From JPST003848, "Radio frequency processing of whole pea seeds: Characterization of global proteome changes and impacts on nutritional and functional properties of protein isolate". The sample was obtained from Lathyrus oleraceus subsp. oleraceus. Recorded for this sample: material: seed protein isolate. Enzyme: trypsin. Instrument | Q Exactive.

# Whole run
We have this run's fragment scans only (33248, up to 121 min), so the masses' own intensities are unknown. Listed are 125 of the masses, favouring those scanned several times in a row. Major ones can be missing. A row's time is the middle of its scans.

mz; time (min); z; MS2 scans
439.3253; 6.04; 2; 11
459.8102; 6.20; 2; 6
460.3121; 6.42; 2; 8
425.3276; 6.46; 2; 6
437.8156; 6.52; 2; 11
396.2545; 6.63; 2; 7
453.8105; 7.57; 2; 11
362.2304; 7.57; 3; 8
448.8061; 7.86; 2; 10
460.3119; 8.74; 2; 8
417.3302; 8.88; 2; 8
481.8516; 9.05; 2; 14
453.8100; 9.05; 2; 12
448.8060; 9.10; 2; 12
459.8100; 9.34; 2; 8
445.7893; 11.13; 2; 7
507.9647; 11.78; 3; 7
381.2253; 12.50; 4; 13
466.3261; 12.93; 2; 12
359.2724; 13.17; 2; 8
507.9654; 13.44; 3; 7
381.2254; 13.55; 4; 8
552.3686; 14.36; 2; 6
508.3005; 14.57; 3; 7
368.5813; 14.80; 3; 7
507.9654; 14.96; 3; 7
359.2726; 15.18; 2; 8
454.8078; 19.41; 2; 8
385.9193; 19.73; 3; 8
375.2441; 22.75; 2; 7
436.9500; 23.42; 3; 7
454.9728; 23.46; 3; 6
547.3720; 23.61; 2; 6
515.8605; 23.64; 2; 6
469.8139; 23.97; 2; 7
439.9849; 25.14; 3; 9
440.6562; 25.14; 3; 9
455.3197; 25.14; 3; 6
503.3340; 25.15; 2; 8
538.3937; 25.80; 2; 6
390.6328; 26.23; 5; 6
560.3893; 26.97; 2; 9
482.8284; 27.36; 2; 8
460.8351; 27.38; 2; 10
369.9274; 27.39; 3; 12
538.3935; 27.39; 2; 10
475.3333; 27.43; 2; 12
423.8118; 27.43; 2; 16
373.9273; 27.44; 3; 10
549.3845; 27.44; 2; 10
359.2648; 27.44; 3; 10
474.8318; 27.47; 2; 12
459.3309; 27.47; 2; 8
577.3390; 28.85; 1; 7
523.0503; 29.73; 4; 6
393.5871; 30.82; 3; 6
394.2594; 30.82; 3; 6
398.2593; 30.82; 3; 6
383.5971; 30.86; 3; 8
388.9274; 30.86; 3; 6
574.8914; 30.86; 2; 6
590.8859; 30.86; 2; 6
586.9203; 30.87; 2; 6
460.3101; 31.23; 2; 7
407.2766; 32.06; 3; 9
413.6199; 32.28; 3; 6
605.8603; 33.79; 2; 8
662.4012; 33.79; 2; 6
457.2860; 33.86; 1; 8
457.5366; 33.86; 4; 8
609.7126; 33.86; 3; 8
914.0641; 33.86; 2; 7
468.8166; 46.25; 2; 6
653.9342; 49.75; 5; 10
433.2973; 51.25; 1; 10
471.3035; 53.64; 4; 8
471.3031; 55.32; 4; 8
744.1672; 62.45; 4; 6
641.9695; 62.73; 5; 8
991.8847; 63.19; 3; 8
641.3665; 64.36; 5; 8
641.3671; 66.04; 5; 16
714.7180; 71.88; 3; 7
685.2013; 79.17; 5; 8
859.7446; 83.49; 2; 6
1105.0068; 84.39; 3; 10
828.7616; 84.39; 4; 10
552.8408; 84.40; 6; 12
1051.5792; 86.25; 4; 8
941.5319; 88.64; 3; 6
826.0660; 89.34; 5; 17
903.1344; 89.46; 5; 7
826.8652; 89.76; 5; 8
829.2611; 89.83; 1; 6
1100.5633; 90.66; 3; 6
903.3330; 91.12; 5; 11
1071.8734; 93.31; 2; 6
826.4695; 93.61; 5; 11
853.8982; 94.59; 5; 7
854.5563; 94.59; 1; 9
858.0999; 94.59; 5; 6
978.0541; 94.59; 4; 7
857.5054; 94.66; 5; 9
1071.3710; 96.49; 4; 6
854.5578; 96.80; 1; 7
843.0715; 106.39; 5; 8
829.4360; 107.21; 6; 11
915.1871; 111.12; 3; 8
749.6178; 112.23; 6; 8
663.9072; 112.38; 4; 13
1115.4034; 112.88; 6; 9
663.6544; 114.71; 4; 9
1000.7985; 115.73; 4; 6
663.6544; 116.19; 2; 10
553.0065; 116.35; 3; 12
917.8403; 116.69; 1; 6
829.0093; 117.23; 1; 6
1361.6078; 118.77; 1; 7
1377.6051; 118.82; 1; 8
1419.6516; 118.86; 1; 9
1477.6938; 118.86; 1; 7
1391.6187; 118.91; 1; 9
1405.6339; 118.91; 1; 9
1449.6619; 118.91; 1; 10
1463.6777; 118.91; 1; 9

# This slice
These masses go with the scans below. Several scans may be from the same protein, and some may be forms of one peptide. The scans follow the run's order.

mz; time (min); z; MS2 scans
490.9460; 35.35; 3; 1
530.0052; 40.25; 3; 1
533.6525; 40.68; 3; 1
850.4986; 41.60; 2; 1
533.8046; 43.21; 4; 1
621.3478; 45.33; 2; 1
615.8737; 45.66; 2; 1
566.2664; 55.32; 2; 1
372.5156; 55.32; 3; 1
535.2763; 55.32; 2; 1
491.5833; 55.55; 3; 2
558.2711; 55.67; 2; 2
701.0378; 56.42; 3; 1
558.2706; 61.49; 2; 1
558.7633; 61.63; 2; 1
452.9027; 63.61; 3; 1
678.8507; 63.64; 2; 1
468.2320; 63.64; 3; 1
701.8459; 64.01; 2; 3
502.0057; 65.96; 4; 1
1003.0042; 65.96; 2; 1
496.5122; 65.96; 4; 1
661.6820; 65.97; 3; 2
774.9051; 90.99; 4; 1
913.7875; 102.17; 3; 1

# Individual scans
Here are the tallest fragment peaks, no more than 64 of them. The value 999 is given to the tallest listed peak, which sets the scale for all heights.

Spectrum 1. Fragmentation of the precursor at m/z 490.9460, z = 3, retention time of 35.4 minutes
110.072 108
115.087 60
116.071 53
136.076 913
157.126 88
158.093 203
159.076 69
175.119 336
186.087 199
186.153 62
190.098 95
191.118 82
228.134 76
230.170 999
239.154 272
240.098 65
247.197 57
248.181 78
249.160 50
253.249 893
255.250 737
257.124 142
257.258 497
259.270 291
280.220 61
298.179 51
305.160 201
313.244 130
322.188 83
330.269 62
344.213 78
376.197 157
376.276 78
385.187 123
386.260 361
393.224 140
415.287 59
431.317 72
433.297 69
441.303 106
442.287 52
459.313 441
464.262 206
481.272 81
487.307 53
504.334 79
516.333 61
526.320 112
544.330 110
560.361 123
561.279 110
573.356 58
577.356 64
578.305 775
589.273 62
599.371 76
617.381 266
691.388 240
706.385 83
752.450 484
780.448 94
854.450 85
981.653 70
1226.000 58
Match: TK[+229.1629]TGYINAAFR (confidence 99%)
Protein: Albumin-2 (P08688)
Annotated peaks: intact tag (230.17), immonium Y (136.08), y5 (578.31), a5 (752.45), b2 (459.31), y1 (175.12), b4 (617.38), y6 (691.39), y4 (464.26), y1-NH3 (158.09), y2-NH3 (305.16), y3-NH3 (376.20), int. NAA (257.12), y3 (393.22), b3 (560.36), y5-NH3 (561.28), b2-H2O (441.30), b5 (780.45), y7 (854.45), y2 (322.19), b4-H2O (599.37), a2 (431.32), int. K[+229.1629]TG (516.33), b2-NH3 (442.29)

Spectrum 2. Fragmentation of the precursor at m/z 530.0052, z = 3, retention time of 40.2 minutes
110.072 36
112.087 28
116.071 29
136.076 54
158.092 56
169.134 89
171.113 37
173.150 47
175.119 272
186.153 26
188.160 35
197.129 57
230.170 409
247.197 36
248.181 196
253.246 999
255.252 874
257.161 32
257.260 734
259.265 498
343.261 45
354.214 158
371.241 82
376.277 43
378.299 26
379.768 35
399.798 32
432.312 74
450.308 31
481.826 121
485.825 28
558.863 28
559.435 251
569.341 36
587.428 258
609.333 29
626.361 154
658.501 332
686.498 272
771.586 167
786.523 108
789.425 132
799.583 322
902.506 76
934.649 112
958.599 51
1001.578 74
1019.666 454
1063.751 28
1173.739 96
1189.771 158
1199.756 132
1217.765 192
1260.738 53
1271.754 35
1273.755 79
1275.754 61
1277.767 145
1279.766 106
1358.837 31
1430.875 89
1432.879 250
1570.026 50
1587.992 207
Match: [+229.1629]-K[+229.1629]VLYGPTPVR (confidence 99%)
Protein: Albumin-2 (P08688)
Annotated peaks: b5 (1019.67), intact tag (230.17), a2 (658.50), b3 (799.58), b2 (686.50), y1 (175.12), b1 (587.43), a1 (559.44), precursor (1587.99), b7 (1217.77), a3 (771.59), y3-NH3 (354.21), a7 (1189.77), y6 (626.36), y7 (789.43), b7-H2O (1199.76), b4++ (481.83), y3 (371.24), y8 (902.51), y9 (1001.58), y1-NH3 (158.09), immonium Y (136.08), y5 (569.34), y2-NH3 (257.16), y6-NH3 (609.33), immonium R-NH3 (112.09), b6++ (558.86)

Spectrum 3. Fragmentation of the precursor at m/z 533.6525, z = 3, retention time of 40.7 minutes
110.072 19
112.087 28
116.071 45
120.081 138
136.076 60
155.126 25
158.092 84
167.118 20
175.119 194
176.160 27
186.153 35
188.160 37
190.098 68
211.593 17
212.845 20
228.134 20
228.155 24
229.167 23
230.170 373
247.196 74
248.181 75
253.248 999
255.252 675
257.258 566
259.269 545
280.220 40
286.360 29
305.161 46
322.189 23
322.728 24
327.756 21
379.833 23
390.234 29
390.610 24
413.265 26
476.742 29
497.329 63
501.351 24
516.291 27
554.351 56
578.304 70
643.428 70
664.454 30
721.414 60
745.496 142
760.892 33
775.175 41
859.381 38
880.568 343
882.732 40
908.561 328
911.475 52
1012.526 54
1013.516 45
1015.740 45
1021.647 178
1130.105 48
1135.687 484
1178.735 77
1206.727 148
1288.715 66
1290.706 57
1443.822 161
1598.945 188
Against scan 1, this peptide measures about 128.12 Da heavier. Recurring here: that scan's y1, y2 and y5. Shifted by that mass: scan 1's b4 to 745.50 (b3 here), b5 to 908.56 (b4 here).
Match: [+229.1629]-K[+229.1629]TGYINAAFR (confidence 99%)
Protein: Albumin-2 (P08688)
Annotated peaks: b6 (1135.69), intact tag (230.17), a4 (880.57), b4 (908.56), y1 (175.12), precursor (1598.95), b5 (1021.65), b7 (1206.73), b3 (745.50), immonium F (120.08), y1-NH3 (158.09), a7 (1178.74), y5 (578.30), immonium Y (136.08), y9 (1012.53), y8 (911.48), y2-NH3 (305.16), immonium R-NH3 (112.09), y2 (322.19)

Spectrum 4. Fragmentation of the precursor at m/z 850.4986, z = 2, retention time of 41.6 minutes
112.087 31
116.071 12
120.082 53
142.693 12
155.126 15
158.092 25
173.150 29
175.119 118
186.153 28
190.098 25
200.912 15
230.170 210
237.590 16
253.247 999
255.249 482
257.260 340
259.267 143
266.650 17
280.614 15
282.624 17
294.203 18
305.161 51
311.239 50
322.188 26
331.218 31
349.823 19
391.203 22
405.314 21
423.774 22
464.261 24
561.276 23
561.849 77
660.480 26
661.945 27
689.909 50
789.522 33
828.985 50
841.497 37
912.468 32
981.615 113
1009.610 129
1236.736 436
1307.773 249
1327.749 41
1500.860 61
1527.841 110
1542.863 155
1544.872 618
Against scan 1, the neutral mass is about 229.17 Da heavier. The peaks in common include scan 1's y1, y2 and y4. Shifted by that mass: scan 1's b3 to 789.52, b5 to 1009.61.
Match: [+229.1629]-TK[+229.1629]TGYINAAFR (confidence 99%)
Protein: Albumin-2 (P08688)
Annotated peaks: b7 (1236.74), b8 (1307.77), intact tag (230.17), b5 (1009.61), y1 (175.12), a5 (981.62), b6++ (561.85), immonium F (120.08), y2-NH3 (305.16), b9++ (689.91), precursor-H2O++ (841.50), b3 (789.52), b1 (331.22), immonium R-NH3 (112.09), y2 (322.19), a2 (660.48), y1-NH3 (158.09), y4 (464.26), y5-NH3 (561.28)

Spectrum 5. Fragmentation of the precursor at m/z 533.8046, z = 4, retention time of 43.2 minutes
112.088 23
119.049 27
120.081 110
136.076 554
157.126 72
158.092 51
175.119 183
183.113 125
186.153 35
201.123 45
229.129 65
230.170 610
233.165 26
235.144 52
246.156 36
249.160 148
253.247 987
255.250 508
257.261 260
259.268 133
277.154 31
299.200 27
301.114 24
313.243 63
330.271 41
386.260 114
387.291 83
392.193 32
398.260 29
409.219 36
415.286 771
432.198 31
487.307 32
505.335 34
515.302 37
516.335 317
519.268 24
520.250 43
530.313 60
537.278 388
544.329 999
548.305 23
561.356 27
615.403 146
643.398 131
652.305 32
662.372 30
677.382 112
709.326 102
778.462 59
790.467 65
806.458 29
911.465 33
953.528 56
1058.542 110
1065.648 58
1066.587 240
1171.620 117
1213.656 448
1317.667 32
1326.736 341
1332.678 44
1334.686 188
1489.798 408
Match: GK[+229.1629]EVYLFK[+229.1629]GDQYAR (confidence 99%)
Protein: Albumin-2 (P08688)
Annotated peaks: b3 (544.33), b2 (415.29), intact tag (230.17), immonium Y (136.08), y8 (1213.66), y10 (1489.80), y4 (537.28), y9 (1326.74), a3 (516.34), y7 (1066.59), y1 (175.12), int. YL-CO (249.16), a4 (615.40), b4 (643.40), int. FK[+229.1629]GD (677.38), immonium F (120.08), y6 (709.33), a2 (387.29), y2-NH3 (229.13), int. K[+229.1629]GD (530.31), a5 (778.46), y1-NH3 (158.09), y4-NH3 (520.25), y3 (409.22), y2 (246.16), int. FK[+229.1629] (505.34), y3-NH3 (392.19), y5 (652.31), int. K[+229.1629]E (487.31), int. YL (277.15), b5 (806.46), b2-NH3 (398.26), y4-H2O (519.27), int. GDQ (301.11), immonium R-NH3 (112.09)

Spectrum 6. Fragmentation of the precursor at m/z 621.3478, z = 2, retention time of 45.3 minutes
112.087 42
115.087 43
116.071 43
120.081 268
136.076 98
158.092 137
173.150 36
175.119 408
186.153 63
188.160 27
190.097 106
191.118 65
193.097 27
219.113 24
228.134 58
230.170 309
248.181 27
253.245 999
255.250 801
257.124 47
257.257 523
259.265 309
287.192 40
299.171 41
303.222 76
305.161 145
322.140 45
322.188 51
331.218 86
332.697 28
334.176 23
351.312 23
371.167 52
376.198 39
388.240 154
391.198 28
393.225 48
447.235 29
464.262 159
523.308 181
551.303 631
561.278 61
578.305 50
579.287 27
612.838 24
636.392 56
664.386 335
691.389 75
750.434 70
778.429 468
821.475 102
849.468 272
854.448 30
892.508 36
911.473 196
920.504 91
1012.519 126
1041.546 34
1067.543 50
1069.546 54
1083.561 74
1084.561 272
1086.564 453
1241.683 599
Compared with scan 1, this peptide measures about 229.14 Da lighter. Recurring here: that scan's y1, y2, y3, y4, y5, y6 and y7. Moved by the same mass: scan 1's b3 to 331.22 (b1 here), b4 to 388.24 (b2 here), b5 to 551.30 (b3 here).
Match: [+229.1629]-TGYINAAFR (confidence 99%)
Protein: Albumin-2 (P08688)
Annotated peaks: b3 (551.30), precursor (1241.68), b5 (778.43), y1 (175.12), b4 (664.39), intact tag (230.17), b6 (849.47), immonium F (120.08), y8 (911.47), a3 (523.31), y4 (464.26), b2 (388.24), y2-NH3 (305.16), y1-NH3 (158.09), a6 (821.48), immonium Y (136.08), b7 (920.50), b1 (331.22), a1 (303.22), y6 (691.39), a5 (750.43), int. AF-CO (191.12), y5-NH3 (561.28), int. IN (228.13), a4 (636.39), y2 (322.19), y5 (578.31), y3 (393.23), int. NAA (257.12), immonium R-NH3 (112.09), int. INA (299.17), y3-NH3 (376.20), a7 (892.51), y7 (854.45), y4-NH3 (447.24), int. YIN (391.20), int. AF (219.11), precursor-NH3++ (612.84), int. GYI (334.18)

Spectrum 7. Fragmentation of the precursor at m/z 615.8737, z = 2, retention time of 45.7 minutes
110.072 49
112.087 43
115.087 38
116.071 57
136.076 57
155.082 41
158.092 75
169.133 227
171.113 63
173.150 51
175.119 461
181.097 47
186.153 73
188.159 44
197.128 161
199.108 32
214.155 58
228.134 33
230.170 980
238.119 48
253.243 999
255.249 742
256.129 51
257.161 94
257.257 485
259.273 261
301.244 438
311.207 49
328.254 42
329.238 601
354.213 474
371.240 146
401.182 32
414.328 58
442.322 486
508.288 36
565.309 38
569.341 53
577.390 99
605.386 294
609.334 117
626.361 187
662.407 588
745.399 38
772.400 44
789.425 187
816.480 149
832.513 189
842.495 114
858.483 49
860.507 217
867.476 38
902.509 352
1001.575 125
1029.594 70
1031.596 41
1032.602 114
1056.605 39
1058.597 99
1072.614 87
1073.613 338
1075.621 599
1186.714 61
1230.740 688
Relative to scan 2, the neutral mass is about 357.26 Da lighter. The peaks in common include scan 2's y1, y3, y5, y6, y7 and y8. Shifted by that mass: scan 2's b2 to 329.24 (b1 here), b3 to 442.32 (b2 here), b5 to 662.41 (b4 here), b7 to 860.51 (b6 here).
Match: [+229.1629]-VLYGPTPVR (confidence 99%)
Protein: Albumin-2 (P08688)
Annotated peaks: intact tag (230.17), precursor (1230.74), b1 (329.24), b4 (662.41), b2 (442.32), y3-NH3 (354.21), y1 (175.12), a1 (301.24), y8 (902.51), b3 (605.39), int. PV-CO (169.13), b6 (860.51), a6 (832.51), y6 (626.36), y7 (789.43), int. PV (197.13), y3 (371.24), y6-NH3 (609.33), b6-H2O (842.50), a3 (577.39), y2-NH3 (257.16), y1-NH3 (158.09), int. PT-CO (171.11), a2 (414.33), immonium Y (136.08), y5 (569.34), int. GPT (256.13), int. GPT-H2O (238.12), int. PT-H2O (181.10), y7-NH3 (772.40), immonium R-NH3 (112.09), int. GP (155.08), y4-NH3++ (228.13), int. PT (199.11)

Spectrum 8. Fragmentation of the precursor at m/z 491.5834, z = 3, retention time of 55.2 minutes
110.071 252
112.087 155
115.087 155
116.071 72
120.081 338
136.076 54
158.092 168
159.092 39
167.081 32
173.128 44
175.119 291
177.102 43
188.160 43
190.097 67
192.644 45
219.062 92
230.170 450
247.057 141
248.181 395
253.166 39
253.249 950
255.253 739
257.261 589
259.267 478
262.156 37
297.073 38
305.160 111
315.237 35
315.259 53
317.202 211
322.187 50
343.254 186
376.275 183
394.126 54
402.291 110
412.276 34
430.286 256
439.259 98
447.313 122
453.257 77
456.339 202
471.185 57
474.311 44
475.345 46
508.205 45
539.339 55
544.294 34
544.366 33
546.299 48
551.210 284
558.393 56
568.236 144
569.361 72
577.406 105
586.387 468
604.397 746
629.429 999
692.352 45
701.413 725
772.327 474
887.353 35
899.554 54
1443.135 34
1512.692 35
Match: [+229.1629]-SIRN[+0.9840]GFPC[+45.9877]FR (confidence 90%)
Protein: Albumin-2 (P08688)
Annotated peaks: b4 (701.41), y6 (772.33), b3 (586.39), intact tag (230.17), immonium F (120.08), y1 (175.12), y4-NH3 (551.21), b2 (430.29), b1 (317.20), y1-NH3 (158.09), immonium R-NH3 (112.09), y4 (568.24), y2-NH3 (305.16), a2 (402.29), b6++ (453.26), b3-NH3 (569.36), y3 (471.19), a3 (558.39), int. FPC[+45.9877] (394.13), y2 (322.19), y7 (887.35), b2-H2O (412.28)

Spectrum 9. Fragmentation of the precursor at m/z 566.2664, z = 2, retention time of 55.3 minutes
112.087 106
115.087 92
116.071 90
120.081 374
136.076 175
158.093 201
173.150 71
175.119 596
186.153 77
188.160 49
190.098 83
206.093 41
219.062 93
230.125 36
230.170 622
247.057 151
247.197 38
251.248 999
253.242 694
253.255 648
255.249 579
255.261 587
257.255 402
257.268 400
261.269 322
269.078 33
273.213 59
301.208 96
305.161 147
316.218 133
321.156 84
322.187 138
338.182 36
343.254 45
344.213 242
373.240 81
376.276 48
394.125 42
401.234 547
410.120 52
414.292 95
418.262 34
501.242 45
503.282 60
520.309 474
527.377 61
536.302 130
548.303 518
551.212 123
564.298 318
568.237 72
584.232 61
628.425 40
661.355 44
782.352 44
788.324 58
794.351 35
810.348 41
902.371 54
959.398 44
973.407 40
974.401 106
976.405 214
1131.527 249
Match: [+229.1629]-NGFP[+15.9949]C[+45.9877]FR (confidence 30%)
Protein: Albumin-2 (P08688), if the peptide is right
Annotated peaks: intact tag (230.17), y1 (175.12), b2 (401.23), b3 (548.30), a3 (520.31), immonium F (120.08), precursor (1131.53), b1 (344.21), y1-NH3 (158.09), y2-NH3 (305.16), y2 (322.19), a1 (316.22), immonium R-NH3 (112.09), a2 (373.24), y4 (584.23), y6 (788.32), int. FP[+15.9949]C[+45.9877] (410.12), a5 (782.35), b4 (661.36), b5 (810.35)

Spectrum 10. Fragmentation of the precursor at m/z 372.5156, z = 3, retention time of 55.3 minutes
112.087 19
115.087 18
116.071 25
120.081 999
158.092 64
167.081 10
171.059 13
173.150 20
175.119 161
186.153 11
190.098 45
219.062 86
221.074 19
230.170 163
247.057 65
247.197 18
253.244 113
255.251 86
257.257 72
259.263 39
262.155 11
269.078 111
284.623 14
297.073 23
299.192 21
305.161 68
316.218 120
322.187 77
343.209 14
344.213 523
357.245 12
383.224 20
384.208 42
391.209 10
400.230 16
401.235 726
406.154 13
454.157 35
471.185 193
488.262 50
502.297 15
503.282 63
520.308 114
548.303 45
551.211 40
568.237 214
Against scan 8, this peptide measures about 357.20 Da lighter. The peaks in common include scan 8's y1, y2, y3 and y4. Shifted by that mass: that scan's b4 to 344.21 (b1 here).
Match: [+229.1629]-NGFPC[+45.9877]FR (confidence 90%)
Protein: Albumin-2 (P08688)
Annotated peaks: immonium F (120.08), b2 (401.24), b1 (344.21), y4 (568.24), y3 (471.19), intact tag (230.17), y1 (175.12), a1 (316.22), a3 (520.31), int. C[+45.9877]F-CO (269.08), int. PC[+45.9877]-CO (219.06), y2 (322.19), y2-NH3 (305.16), int. PC[+45.9877] (247.06), y1-NH3 (158.09), b3 (548.30), b2-NH3 (384.21), y4-NH3 (551.21), y3-NH3 (454.16), int. C[+45.9877]F (297.07), b2-H2O (383.22), immonium R-NH3 (112.09), y4++ (284.62)

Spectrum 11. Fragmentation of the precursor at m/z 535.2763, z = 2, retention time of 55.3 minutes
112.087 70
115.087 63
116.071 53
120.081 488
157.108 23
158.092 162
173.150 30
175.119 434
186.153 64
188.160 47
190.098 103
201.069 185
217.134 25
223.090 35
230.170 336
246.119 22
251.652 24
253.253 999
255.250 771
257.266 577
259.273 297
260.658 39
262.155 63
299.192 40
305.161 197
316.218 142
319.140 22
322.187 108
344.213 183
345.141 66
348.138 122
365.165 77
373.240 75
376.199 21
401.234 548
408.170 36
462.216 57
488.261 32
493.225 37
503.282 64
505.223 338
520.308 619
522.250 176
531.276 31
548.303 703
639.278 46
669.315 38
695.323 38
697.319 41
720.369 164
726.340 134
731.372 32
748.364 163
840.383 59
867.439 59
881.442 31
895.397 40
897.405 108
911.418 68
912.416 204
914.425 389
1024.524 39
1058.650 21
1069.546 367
Compared with scan 10, the neutral mass is about 45.99 Da lighter. Shared peaks include scan 10's b1, b2, b3, y1 and y2. Shifted by that mass: scan 10's y4 to 522.25.
Match: [+229.1629]-NGFPCFR (confidence 65%)
Protein: Albumin-2 (P08688), if the peptide is right
Annotated peaks: b3 (548.30), a3 (520.31), b2 (401.23), immonium F (120.08), y1 (175.12), precursor (1069.55), y4-NH3 (505.22), intact tag (230.17), y2-NH3 (305.16), int. PC (201.07), b1 (344.21), y4 (522.25), a5 (720.37), b5 (748.36), y1-NH3 (158.09), a1 (316.22), y6 (726.34), int. FPC (348.14), y2 (322.19), a2 (373.24), immonium R-NH3 (112.09), y5 (669.32), y3-NH3 (408.17), b3-NH3 (531.28), y1-H2O (157.11)

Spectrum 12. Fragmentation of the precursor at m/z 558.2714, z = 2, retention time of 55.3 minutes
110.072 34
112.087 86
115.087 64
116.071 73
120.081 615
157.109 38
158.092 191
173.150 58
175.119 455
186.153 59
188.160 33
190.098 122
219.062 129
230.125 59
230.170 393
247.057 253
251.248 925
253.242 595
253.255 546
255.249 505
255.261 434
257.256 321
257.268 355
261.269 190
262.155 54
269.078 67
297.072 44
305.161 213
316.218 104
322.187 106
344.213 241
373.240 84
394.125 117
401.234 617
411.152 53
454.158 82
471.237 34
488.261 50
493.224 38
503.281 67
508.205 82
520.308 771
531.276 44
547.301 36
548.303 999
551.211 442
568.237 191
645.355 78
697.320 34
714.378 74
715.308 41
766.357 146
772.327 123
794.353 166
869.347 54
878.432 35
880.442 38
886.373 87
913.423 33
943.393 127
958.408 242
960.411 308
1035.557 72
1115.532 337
The same neutral mass as scan 10, in a different charge state and at about the same time. Recurring here: scan 10's b1, b2, b3, y1, y2 and y4.
Match: [+229.1629]-NGFPC[+45.9877]FR (confidence 90%)
Protein: Albumin-2 (P08688)
Annotated peaks: b3 (548.30), a3 (520.31), b2 (401.23), immonium F (120.08), y1 (175.12), y4-NH3 (551.21), intact tag (230.17), precursor (1115.53), int. PC[+45.9877] (247.06), b1 (344.21), y2-NH3 (305.16), y1-NH3 (158.09), y4 (568.24), b5 (794.35), a5 (766.36), int. PC[+45.9877]-CO (219.06), y6 (772.33), int. FPC[+45.9877] (394.13), y2 (322.19), a1 (316.22), immonium R-NH3 (112.09), a2 (373.24), y3-NH3 (454.16), b4 (645.36), int. C[+45.9877]F-CO (269.08), int. C[+45.9877]F (297.07), b3-NH3 (531.28), y5 (715.31), y1-H2O (157.11)

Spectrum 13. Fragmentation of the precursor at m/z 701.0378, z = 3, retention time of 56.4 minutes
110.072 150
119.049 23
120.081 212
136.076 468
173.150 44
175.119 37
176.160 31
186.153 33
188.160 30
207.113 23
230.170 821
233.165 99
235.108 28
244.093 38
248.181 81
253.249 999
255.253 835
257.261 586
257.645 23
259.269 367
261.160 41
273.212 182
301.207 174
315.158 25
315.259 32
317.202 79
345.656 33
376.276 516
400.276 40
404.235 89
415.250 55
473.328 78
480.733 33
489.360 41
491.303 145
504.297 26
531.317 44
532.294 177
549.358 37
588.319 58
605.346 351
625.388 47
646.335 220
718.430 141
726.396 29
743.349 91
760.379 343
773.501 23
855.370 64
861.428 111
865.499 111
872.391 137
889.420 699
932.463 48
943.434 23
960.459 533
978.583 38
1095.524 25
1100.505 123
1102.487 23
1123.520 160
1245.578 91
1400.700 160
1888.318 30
Match: [+229.1629]-SSQNNEAYLFINDK[+229.1629] (confidence 99%)
Protein: Albumin-2 (P08688)
Annotated peaks: intact tag (230.17), b6 (889.42), b7 (960.46), y1 (376.28), immonium Y (136.08), y3 (605.35), b5 (760.38), b4 (646.34), immonium F (120.08), b3 (532.29), b8 (1123.52), y2 (491.30), y4 (718.43), b6-NH3 (872.39), y5 (865.50), a6 (861.43), int. LF-CO (233.17), b5-NH3 (743.35), b2 (404.24), b1 (317.20), y3-NH3 (588.32), a7 (932.46), int. LF (261.16), int. NE (244.09), y6 (978.58), int. AY (235.11), a3 (504.30), a8 (1095.52), int. AY-CO (207.11), b7-NH3 (943.43)

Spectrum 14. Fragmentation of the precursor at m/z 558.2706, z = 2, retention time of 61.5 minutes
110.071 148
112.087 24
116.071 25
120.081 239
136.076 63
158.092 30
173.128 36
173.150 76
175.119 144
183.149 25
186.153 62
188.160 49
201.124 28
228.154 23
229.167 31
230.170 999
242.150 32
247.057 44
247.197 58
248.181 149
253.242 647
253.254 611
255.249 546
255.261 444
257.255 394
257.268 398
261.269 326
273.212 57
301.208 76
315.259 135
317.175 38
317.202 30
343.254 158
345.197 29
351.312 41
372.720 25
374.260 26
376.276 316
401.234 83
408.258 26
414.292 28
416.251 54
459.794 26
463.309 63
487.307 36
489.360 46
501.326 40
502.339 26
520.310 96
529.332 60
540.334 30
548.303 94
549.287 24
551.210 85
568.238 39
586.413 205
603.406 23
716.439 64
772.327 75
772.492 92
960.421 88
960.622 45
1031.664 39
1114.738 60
The same precursor as scan 12, but 6 min later. Recurring here: that scan's b2, b3, y1, y4 and y6.
Match: [+229.1629]-NGFPC[+45.9877]FR (confidence 90%)
Protein: Albumin-2 (P08688)
Annotated peaks: intact tag (230.17), immonium F (120.08), y1 (175.12), a3 (520.31), b3 (548.30), y4-NH3 (551.21), b2 (401.23), y6 (772.33), y4 (568.24), y1-NH3 (158.09), immonium R-NH3 (112.09)

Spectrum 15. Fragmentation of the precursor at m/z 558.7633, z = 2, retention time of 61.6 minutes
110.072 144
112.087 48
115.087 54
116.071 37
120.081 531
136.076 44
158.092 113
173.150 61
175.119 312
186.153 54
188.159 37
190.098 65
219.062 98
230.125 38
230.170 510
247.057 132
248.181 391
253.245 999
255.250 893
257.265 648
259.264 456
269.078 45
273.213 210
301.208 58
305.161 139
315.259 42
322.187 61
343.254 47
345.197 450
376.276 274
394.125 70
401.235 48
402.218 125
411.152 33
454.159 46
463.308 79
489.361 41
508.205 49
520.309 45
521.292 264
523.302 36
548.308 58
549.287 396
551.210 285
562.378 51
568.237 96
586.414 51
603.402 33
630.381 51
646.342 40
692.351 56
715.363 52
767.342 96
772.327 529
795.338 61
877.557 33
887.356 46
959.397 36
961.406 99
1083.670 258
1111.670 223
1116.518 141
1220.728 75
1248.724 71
Compared with scan 12, this peptide measures about 0.98 Da heavier. Shared peaks include scan 12's y1, y2, y4 and y6. Moved by the same mass: scan 12's b1 to 345.20, b2 to 402.22, b3 to 549.29, b4 to 646.34, b5 to 795.34.
Match: [+229.1629]-N[+0.9840]GFPC[+45.9877]FR (confidence 90%)
Protein: Albumin-2 (P08688)
Annotated peaks: immonium F (120.08), y6 (772.33), intact tag (230.17), b1 (345.20), b3 (549.29), y1 (175.12), y4-NH3 (551.21), a3 (521.29), precursor (1116.52), y2-NH3 (305.16), b2 (402.22), y1-NH3 (158.09), y4 (568.24), a5 (767.34), int. FPC[+45.9877] (394.13), y2 (322.19), b5 (795.34), immonium R-NH3 (112.09), y3-NH3 (454.16), b4 (646.34)

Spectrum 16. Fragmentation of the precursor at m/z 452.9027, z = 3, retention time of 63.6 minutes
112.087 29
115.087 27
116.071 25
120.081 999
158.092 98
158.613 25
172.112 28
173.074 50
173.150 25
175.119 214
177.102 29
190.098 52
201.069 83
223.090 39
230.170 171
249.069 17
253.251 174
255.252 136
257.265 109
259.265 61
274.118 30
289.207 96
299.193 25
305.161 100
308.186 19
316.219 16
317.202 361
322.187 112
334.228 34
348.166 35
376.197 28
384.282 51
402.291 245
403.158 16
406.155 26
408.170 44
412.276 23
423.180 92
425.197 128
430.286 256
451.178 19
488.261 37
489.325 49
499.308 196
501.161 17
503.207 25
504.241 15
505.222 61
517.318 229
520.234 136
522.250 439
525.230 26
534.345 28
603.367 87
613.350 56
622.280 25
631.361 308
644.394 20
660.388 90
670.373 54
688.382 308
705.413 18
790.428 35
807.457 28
Match: [+229.1629]-SISNGFPCFR (confidence 90%)
Protein: a variant or close relative of Albumin-2 (P08688)
Annotated peaks: immonium F (120.08), y4 (522.25), b1 (317.20), b5 (688.38), b4 (631.36), b2 (430.29), a2 (402.29), b3 (517.32), y1 (175.12), b3-H2O (499.31), intact tag (230.17), y3 (425.20), y2 (322.19), y2-NH3 (305.16), y1-NH3 (158.09), a1 (289.21), a5 (660.39), a4 (603.37), int. PC (201.07), y4-NH3 (505.22), b4-H2O (613.35), b5-H2O (670.37), int. PC-CO (173.07), a3 (489.33), y3-NH3 (408.17), immonium R-NH3 (112.09), b2-H2O (412.28), y4-H2O (504.24)

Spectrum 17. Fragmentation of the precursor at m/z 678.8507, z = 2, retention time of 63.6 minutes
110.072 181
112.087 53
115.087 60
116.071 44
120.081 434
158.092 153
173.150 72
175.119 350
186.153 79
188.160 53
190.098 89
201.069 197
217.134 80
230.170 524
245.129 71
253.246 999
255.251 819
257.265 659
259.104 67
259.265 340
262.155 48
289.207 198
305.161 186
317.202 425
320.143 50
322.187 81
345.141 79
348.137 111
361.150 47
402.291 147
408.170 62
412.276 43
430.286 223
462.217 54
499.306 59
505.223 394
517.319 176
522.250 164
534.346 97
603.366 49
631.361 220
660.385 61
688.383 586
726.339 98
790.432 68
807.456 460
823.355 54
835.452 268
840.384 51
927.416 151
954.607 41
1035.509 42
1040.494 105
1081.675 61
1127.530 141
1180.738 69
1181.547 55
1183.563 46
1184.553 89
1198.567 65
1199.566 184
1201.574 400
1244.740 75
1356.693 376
Same neutral mass as scan 16, at another charge and at about the same time. The peaks in common include that scan's b1, b2, b3, b4, b5, y1, y2 and y4.
Match: [+229.1629]-SISNGFPCFR (confidence 90%)
Protein: a variant or close relative of Albumin-2 (P08688)
Annotated peaks: b5 (688.38), intact tag (230.17), a6 (807.46), immonium F (120.08), b1 (317.20), y4-NH3 (505.22), precursor (1356.69), y1 (175.12), b6 (835.45), b2 (430.29), b4 (631.36), a1 (289.21), y2-NH3 (305.16), b3 (517.32), y4 (522.25), y1-NH3 (158.09), y8 (927.42), a2 (402.29), int. FPC (348.14), y9 (1040.49), y6 (726.34), y2 (322.19), int. SNG (259.10), y3-NH3 (408.17), a5 (660.39), b3-H2O (499.31), y7-NH3 (823.36), immonium R-NH3 (112.09), y7 (840.38), a4 (603.37), b2-H2O (412.28), b8 (1035.51)

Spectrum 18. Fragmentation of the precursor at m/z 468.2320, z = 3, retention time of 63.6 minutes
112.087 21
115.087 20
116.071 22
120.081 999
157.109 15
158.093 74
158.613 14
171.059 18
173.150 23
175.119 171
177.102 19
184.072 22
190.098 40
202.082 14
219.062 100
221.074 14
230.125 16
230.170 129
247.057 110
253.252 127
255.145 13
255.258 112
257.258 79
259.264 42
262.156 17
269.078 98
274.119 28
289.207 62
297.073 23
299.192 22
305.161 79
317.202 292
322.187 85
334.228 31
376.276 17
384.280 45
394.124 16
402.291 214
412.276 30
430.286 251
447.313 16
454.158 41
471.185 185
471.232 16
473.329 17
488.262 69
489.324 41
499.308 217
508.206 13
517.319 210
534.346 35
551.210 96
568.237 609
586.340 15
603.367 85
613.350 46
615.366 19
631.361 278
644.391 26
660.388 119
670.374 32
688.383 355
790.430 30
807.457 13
Against scan 17, the neutral mass is about 45.99 Da heavier. The peaks in common include scan 17's b1, b2, b3, b4, b5, y1 and y2. Shifted by that mass: that scan's y4 to 568.24.
Match: [+229.1629]-SISNGFPC[+45.9877]FR (confidence 90%)
Protein: a variant or close relative of Albumin-2 (P08688)
Annotated peaks: immonium F (120.08), y4 (568.24), b5 (688.38), b1 (317.20), b4 (631.36), b2 (430.29), b3-H2O (499.31), a2 (402.29), b3 (517.32), y3 (471.19), y1 (175.12), intact tag (230.17), a5 (660.39), int. PC[+45.9877] (247.06), int. PC[+45.9877]-CO (219.06), int. C[+45.9877]F-CO (269.08), y4-NH3 (551.21), y2 (322.19), a4 (603.37), y2-NH3 (305.16), y1-NH3 (158.09), a1 (289.21), b4-H2O (613.35), a3 (489.32), y3-NH3 (454.16), b5-H2O (670.37), b2-H2O (412.28), int. C[+45.9877]F (297.07), int. SN-H2O (184.07), immonium R-NH3 (112.09), int. FPC[+45.9877] (394.12), y1-H2O (157.11), int. SN (202.08)

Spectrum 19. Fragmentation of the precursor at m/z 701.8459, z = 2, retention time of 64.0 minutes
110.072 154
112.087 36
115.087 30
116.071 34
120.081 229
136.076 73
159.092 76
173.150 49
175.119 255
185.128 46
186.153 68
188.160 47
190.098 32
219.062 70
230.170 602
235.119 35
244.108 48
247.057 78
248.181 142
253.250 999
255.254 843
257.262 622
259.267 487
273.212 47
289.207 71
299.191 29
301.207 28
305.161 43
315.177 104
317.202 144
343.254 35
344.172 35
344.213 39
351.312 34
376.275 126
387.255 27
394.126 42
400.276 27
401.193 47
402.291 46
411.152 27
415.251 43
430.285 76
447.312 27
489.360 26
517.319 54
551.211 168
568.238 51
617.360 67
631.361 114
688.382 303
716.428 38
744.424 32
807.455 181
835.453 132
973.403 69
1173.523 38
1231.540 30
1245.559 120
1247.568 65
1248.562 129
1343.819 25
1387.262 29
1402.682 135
Same neutral mass as scan 18, in a different charge state and at about the same time. Shared peaks include that scan's b1, b2, b3, b4, b5, y1 and y4.
Match: [+229.1629]-SISNGFPC[+45.9877]FR (confidence 90%)
Protein: a variant or close relative of Albumin-2 (P08688)
Annotated peaks: intact tag (230.17), b5 (688.38), y1 (175.12), immonium F (120.08), a6 (807.46), y4-NH3 (551.21), b1 (317.20), precursor (1402.68), b6 (835.45), b4 (631.36), b2 (430.29), a1 (289.21), y8 (973.40), b3 (517.32), y4 (568.24), a2 (402.29), y2-NH3 (305.16), int. FPC[+45.9877] (394.13), immonium R-NH3 (112.09)

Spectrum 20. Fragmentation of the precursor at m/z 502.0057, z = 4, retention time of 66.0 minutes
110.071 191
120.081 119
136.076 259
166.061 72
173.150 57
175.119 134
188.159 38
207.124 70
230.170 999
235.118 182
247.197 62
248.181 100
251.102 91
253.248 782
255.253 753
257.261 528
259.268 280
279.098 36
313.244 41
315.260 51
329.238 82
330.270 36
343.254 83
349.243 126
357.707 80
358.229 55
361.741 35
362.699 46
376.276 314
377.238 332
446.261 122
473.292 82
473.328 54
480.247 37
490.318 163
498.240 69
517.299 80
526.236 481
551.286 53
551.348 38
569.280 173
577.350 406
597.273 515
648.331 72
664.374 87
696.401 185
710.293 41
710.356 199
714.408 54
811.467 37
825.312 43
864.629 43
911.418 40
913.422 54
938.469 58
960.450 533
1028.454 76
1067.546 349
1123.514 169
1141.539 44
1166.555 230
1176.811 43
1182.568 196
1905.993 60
Match: [+229.1629]-FC[+45.9877]ALIDYAPHSNK[+229.1629] with a sodium ion in place of a proton (+21.982 Da) (unlocalised) (confidence 40%)
Protein: Albumin-2 (P08688), if the peptide is right
Annotated peaks: intact tag (230.17), b6 (960.45), b3 (597.27), b2 (526.24), y3 (577.35), b1 (377.24), y1 (376.28), immonium Y (136.08), b4 (710.36), y8 (1182.57), immonium H (110.07), y4-H2O (696.40), int. PH (235.12), a3 (569.28), b7 (1123.51), y2 (490.32), a1 (349.24), immonium F (120.08), int. ID[+21.9819] (251.10), y2-NH3 (473.29), y4++ (357.71), y9++ (648.33), int. PH-CO (207.12), a2 (498.24), y4 (714.41), y5 (811.47)

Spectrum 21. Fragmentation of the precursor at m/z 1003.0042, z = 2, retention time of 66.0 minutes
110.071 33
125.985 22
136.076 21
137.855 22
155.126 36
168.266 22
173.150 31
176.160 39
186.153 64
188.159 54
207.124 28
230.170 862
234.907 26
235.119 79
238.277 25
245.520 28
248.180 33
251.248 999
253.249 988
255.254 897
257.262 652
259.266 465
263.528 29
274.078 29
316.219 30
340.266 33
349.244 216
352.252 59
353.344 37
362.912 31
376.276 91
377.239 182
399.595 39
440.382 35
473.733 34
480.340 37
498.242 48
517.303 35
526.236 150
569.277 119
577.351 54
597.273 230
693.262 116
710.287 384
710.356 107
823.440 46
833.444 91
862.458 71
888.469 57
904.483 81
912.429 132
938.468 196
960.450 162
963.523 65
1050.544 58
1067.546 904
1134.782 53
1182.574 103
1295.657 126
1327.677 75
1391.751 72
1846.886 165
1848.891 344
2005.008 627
Match: no reliable match

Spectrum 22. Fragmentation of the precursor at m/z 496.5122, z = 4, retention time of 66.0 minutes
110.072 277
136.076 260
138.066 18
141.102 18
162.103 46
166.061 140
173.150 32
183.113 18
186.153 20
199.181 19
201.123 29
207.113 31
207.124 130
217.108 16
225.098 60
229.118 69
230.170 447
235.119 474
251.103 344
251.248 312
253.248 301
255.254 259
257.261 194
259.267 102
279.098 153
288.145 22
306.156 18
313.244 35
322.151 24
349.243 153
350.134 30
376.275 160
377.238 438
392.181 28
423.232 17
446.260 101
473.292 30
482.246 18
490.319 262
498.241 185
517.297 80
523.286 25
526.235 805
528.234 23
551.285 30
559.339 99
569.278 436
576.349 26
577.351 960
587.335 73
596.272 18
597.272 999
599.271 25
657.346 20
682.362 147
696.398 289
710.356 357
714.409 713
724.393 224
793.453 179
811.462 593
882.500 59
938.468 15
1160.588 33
Match: [+229.1629]-FC[+45.9877]ALIDYAPHSNK[+229.1629] (confidence 90%)
Protein: Albumin-2 (P08688)
Annotated peaks: b3 (597.27), y3 (577.35), b2 (526.24), y4 (714.41), y5 (811.46), int. PH (235.12), intact tag (230.17), b1 (377.24), a3 (569.28), b4 (710.36), int. DY-CO (251.10), y4-H2O (696.40), immonium H (110.07), y2 (490.32), immonium Y (136.08), a2 (498.24), y5-H2O (793.45), y1 (376.28), a1 (349.24), int. DY (279.10), a4 (682.36), int. PH-CO (207.12), y3-H2O (559.34), int. ID (229.12), int. HS (225.10), y6 (882.50), y8 (1160.59), int. DYA (350.13), y2-NH3 (473.29), int. ID-CO (201.12), int. IDY (392.18), y7++ (523.29), int. PHS (322.15), int. APH (306.16), b6 (938.47)

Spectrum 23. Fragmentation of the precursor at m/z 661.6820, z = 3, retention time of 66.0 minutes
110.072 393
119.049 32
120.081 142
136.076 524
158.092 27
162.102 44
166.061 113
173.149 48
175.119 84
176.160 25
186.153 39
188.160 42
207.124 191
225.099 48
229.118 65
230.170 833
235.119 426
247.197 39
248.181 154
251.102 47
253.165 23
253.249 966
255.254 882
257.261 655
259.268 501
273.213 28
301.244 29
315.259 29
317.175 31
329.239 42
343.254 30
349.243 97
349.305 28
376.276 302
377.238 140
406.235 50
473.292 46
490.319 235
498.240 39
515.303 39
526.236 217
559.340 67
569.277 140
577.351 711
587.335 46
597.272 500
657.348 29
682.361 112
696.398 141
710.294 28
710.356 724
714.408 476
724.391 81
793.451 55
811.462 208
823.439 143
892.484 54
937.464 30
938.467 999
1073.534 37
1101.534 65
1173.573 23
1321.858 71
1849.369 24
Same neutral mass as scan 22, at another charge and at about the same time. Recurring here: that scan's b3, b4, b6, y1, y2, y3, y4 and y5.
Match: [+229.1629]-FC[+45.9877]ALIDYAPHSNK[+229.1629] (confidence 90%)
Protein: Albumin-2 (P08688)
Annotated peaks: b6 (938.47), intact tag (230.17), b4 (710.36), y3 (577.35), immonium Y (136.08), b3 (597.27), y4 (714.41), int. PH (235.12), immonium H (110.07), y1 (376.28), y2 (490.32), b2 (526.24), y5 (811.46), int. PH-CO (207.12), b5 (823.44), immonium F (120.08), y4-H2O (696.40), b1 (377.24), a3 (569.28), a4 (682.36), a1 (349.24), y3-H2O (559.34), int. ID (229.12), b7 (1101.53), y5-H2O (793.45), y5++ (406.24), int. HS (225.10), y2-NH3 (473.29), a2 (498.24), a7 (1073.53)

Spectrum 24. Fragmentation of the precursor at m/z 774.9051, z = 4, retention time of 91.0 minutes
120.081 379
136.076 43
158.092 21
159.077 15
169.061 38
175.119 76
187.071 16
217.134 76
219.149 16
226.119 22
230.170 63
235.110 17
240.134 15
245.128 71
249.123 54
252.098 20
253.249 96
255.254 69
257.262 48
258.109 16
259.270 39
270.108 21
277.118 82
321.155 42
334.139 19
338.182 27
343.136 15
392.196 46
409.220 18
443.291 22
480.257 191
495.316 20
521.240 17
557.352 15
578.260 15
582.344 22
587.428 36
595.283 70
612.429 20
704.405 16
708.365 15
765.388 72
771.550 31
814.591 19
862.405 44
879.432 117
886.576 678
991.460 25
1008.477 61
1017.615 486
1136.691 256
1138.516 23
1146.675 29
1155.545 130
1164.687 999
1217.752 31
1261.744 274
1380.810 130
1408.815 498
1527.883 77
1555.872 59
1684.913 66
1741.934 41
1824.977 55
Match: [+229.1629]-K[+229.1629]IADMFPFFEGTVFENGIDAAYR (confidence 99%)
Protein: Albumin-2 (P08688)
Annotated peaks: b6 (1164.69), b4 (886.58), b8 (1408.82), b5 (1017.62), immonium F (120.08), b7 (1261.74), a6 (1136.69), y4 (480.26), y10 (1155.55), a8 (1380.81), y8 (879.43), int. FE (277.12), a9 (1527.88), int. FP-CO (217.13), y1 (175.12), y7 (765.39), int. FP (245.13), y5 (595.28), b10 (1684.91), intact tag (230.17), y9 (1008.48), b9 (1555.87), b12-H2O (1824.98), int. FE-CO (249.12), y3-NH3 (392.20), y8-NH3 (862.41), immonium Y (136.08), y2-NH3 (321.16), b11 (1741.93), b1 (587.43), b3 (771.55), b6-H2O (1146.68), y2 (338.18), y10-NH3 (1138.52), y1-NH3 (158.09), int. FEG (334.14), y3 (409.22), int. PFFE (521.24), int. AY (235.11), int. AD (187.07), int. DAA (258.11), int. GT (159.08), y6 (708.37), y5-NH3 (578.26)

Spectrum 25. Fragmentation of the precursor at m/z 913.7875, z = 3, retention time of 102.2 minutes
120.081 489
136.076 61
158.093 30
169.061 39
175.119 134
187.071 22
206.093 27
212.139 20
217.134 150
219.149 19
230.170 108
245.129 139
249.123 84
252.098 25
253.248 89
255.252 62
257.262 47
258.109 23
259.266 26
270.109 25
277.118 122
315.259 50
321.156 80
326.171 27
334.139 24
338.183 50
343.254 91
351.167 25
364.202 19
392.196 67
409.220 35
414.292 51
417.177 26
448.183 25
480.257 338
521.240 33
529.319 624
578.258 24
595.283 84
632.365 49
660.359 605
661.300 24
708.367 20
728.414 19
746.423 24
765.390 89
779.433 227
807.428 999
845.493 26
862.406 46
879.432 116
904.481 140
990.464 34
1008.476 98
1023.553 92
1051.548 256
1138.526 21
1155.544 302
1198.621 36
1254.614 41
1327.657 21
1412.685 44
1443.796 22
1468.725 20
Compared with scan 24, this peptide measures about 357.25 Da lighter. Recurring here: scan 24's y3, y4, y5, y6, y7, y8, y9 and y10. Shifted by that mass: scan 24's b3 to 414.29 (b2 here), b4 to 529.32 (b3 here), b5 to 660.36 (b4 here), b6 to 807.43 (b5 here), b7 to 904.48 (b6 here).
Match: [+229.1629]-IADMFPFFEGTVFENGIDAAYR (confidence 99%)
Protein: Albumin-2 (P08688)
Annotated peaks: b5 (807.43), b3 (529.32), b4 (660.36), immonium F (120.08), y4 (480.26), y10 (1155.54), b7 (1051.55), a5 (779.43), int. FP-CO (217.13), b6 (904.48), int. FP (245.13), y1 (175.12), int. FE (277.12), y8 (879.43), intact tag (230.17), y9 (1008.48), a7 (1023.55), b1 (343.25), y7 (765.39), y5 (595.28), int. FE-CO (249.12), y2-NH3 (321.16), y3-NH3 (392.20), immonium Y (136.08), b2 (414.29), y2 (338.18), a1 (315.26), a4 (632.37), y8-NH3 (862.41), y13 (1412.69), y11 (1254.61), b8 (1198.62), y3 (409.22), y9-H2O (990.46), int. PFFE (521.24), y1-NH3 (158.09), int. FENG (448.18), y5-NH3 (578.26), int. FEG (334.14), int. DAA (258.11), int. AD (187.07), y10-NH3 (1138.53), b9 (1327.66), y6 (708.37)

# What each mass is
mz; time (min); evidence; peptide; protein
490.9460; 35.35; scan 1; TK[+229.1629]TGYINAAFR; Albumin-2 (P08688)
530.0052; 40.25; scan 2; [+229.1629]-K[+229.1629]VLYGPTPVR; Albumin-2 (P08688)
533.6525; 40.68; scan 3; [+229.1629]-K[+229.1629]TGYINAAFR; Albumin-2 (P08688)
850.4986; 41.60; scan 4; [+229.1629]-TK[+229.1629]TGYINAAFR; Albumin-2 (P08688)
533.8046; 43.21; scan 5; GK[+229.1629]EVYLFK[+229.1629]GDQYAR; Albumin-2 (P08688)
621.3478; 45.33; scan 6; [+229.1629]-TGYINAAFR; Albumin-2 (P08688)
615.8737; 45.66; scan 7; [+229.1629]-VLYGPTPVR; Albumin-2 (P08688)
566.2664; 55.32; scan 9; [+229.1629]-NGFP[+15.9949]C[+45.9877]FR (only a guess); Albumin-2 (P08688), if the peptide is right
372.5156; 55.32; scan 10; [+229.1629]-NGFPC[+45.9877]FR; Albumin-2 (P08688)
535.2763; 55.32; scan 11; [+229.1629]-NGFPCFR (uncertain); Albumin-2 (P08688), if the peptide is right
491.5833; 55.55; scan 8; [+229.1629]-SIRN[+0.9840]GFPC[+45.9877]FR; Albumin-2 (P08688)
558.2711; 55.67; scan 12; [+229.1629]-NGFPC[+45.9877]FR; Albumin-2 (P08688)
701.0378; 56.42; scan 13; [+229.1629]-SSQNNEAYLFINDK[+229.1629]; Albumin-2 (P08688)
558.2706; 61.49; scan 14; [+229.1629]-NGFPC[+45.9877]FR; Albumin-2 (P08688)
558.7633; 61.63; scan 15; [+229.1629]-N[+0.9840]GFPC[+45.9877]FR; Albumin-2 (P08688)
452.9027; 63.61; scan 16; [+229.1629]-SISNGFPCFR; a variant or close relative of Albumin-2 (P08688)
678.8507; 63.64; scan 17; [+229.1629]-SISNGFPCFR; a variant or close relative of Albumin-2 (P08688)
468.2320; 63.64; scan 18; [+229.1629]-SISNGFPC[+45.9877]FR; a variant or close relative of Albumin-2 (P08688)
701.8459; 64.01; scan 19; [+229.1629]-SISNGFPC[+45.9877]FR; a variant or close relative of Albumin-2 (P08688)
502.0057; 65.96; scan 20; [+229.1629]-FC[+45.9877]ALIDYAPHSNK[+229.1629], carrying a sodium ion in place of a proton (+21.982 Da) at an undetermined site (only a guess); Albumin-2 (P08688), if the peptide is right
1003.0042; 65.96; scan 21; unknown; -
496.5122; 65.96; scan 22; [+229.1629]-FC[+45.9877]ALIDYAPHSNK[+229.1629]; Albumin-2 (P08688)
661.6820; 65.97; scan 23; [+229.1629]-FC[+45.9877]ALIDYAPHSNK[+229.1629]; Albumin-2 (P08688)
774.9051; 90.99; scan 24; [+229.1629]-K[+229.1629]IADMFPFFEGTVFENGIDAAYR; Albumin-2 (P08688)
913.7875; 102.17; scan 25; [+229.1629]-IADMFPFFEGTVFENGIDAAYR; Albumin-2 (P08688)

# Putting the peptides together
- Scans 1, 2, 3, 4, 5, 6, 7, 8, 10, 12, 13, 14, 15, 16, 17, 18, 19, 22, 23, 24 and 25: 13 peptides of Albumin-2 (P08688) or of its close relatives. Scans 9, 11 and 20 may belong here too.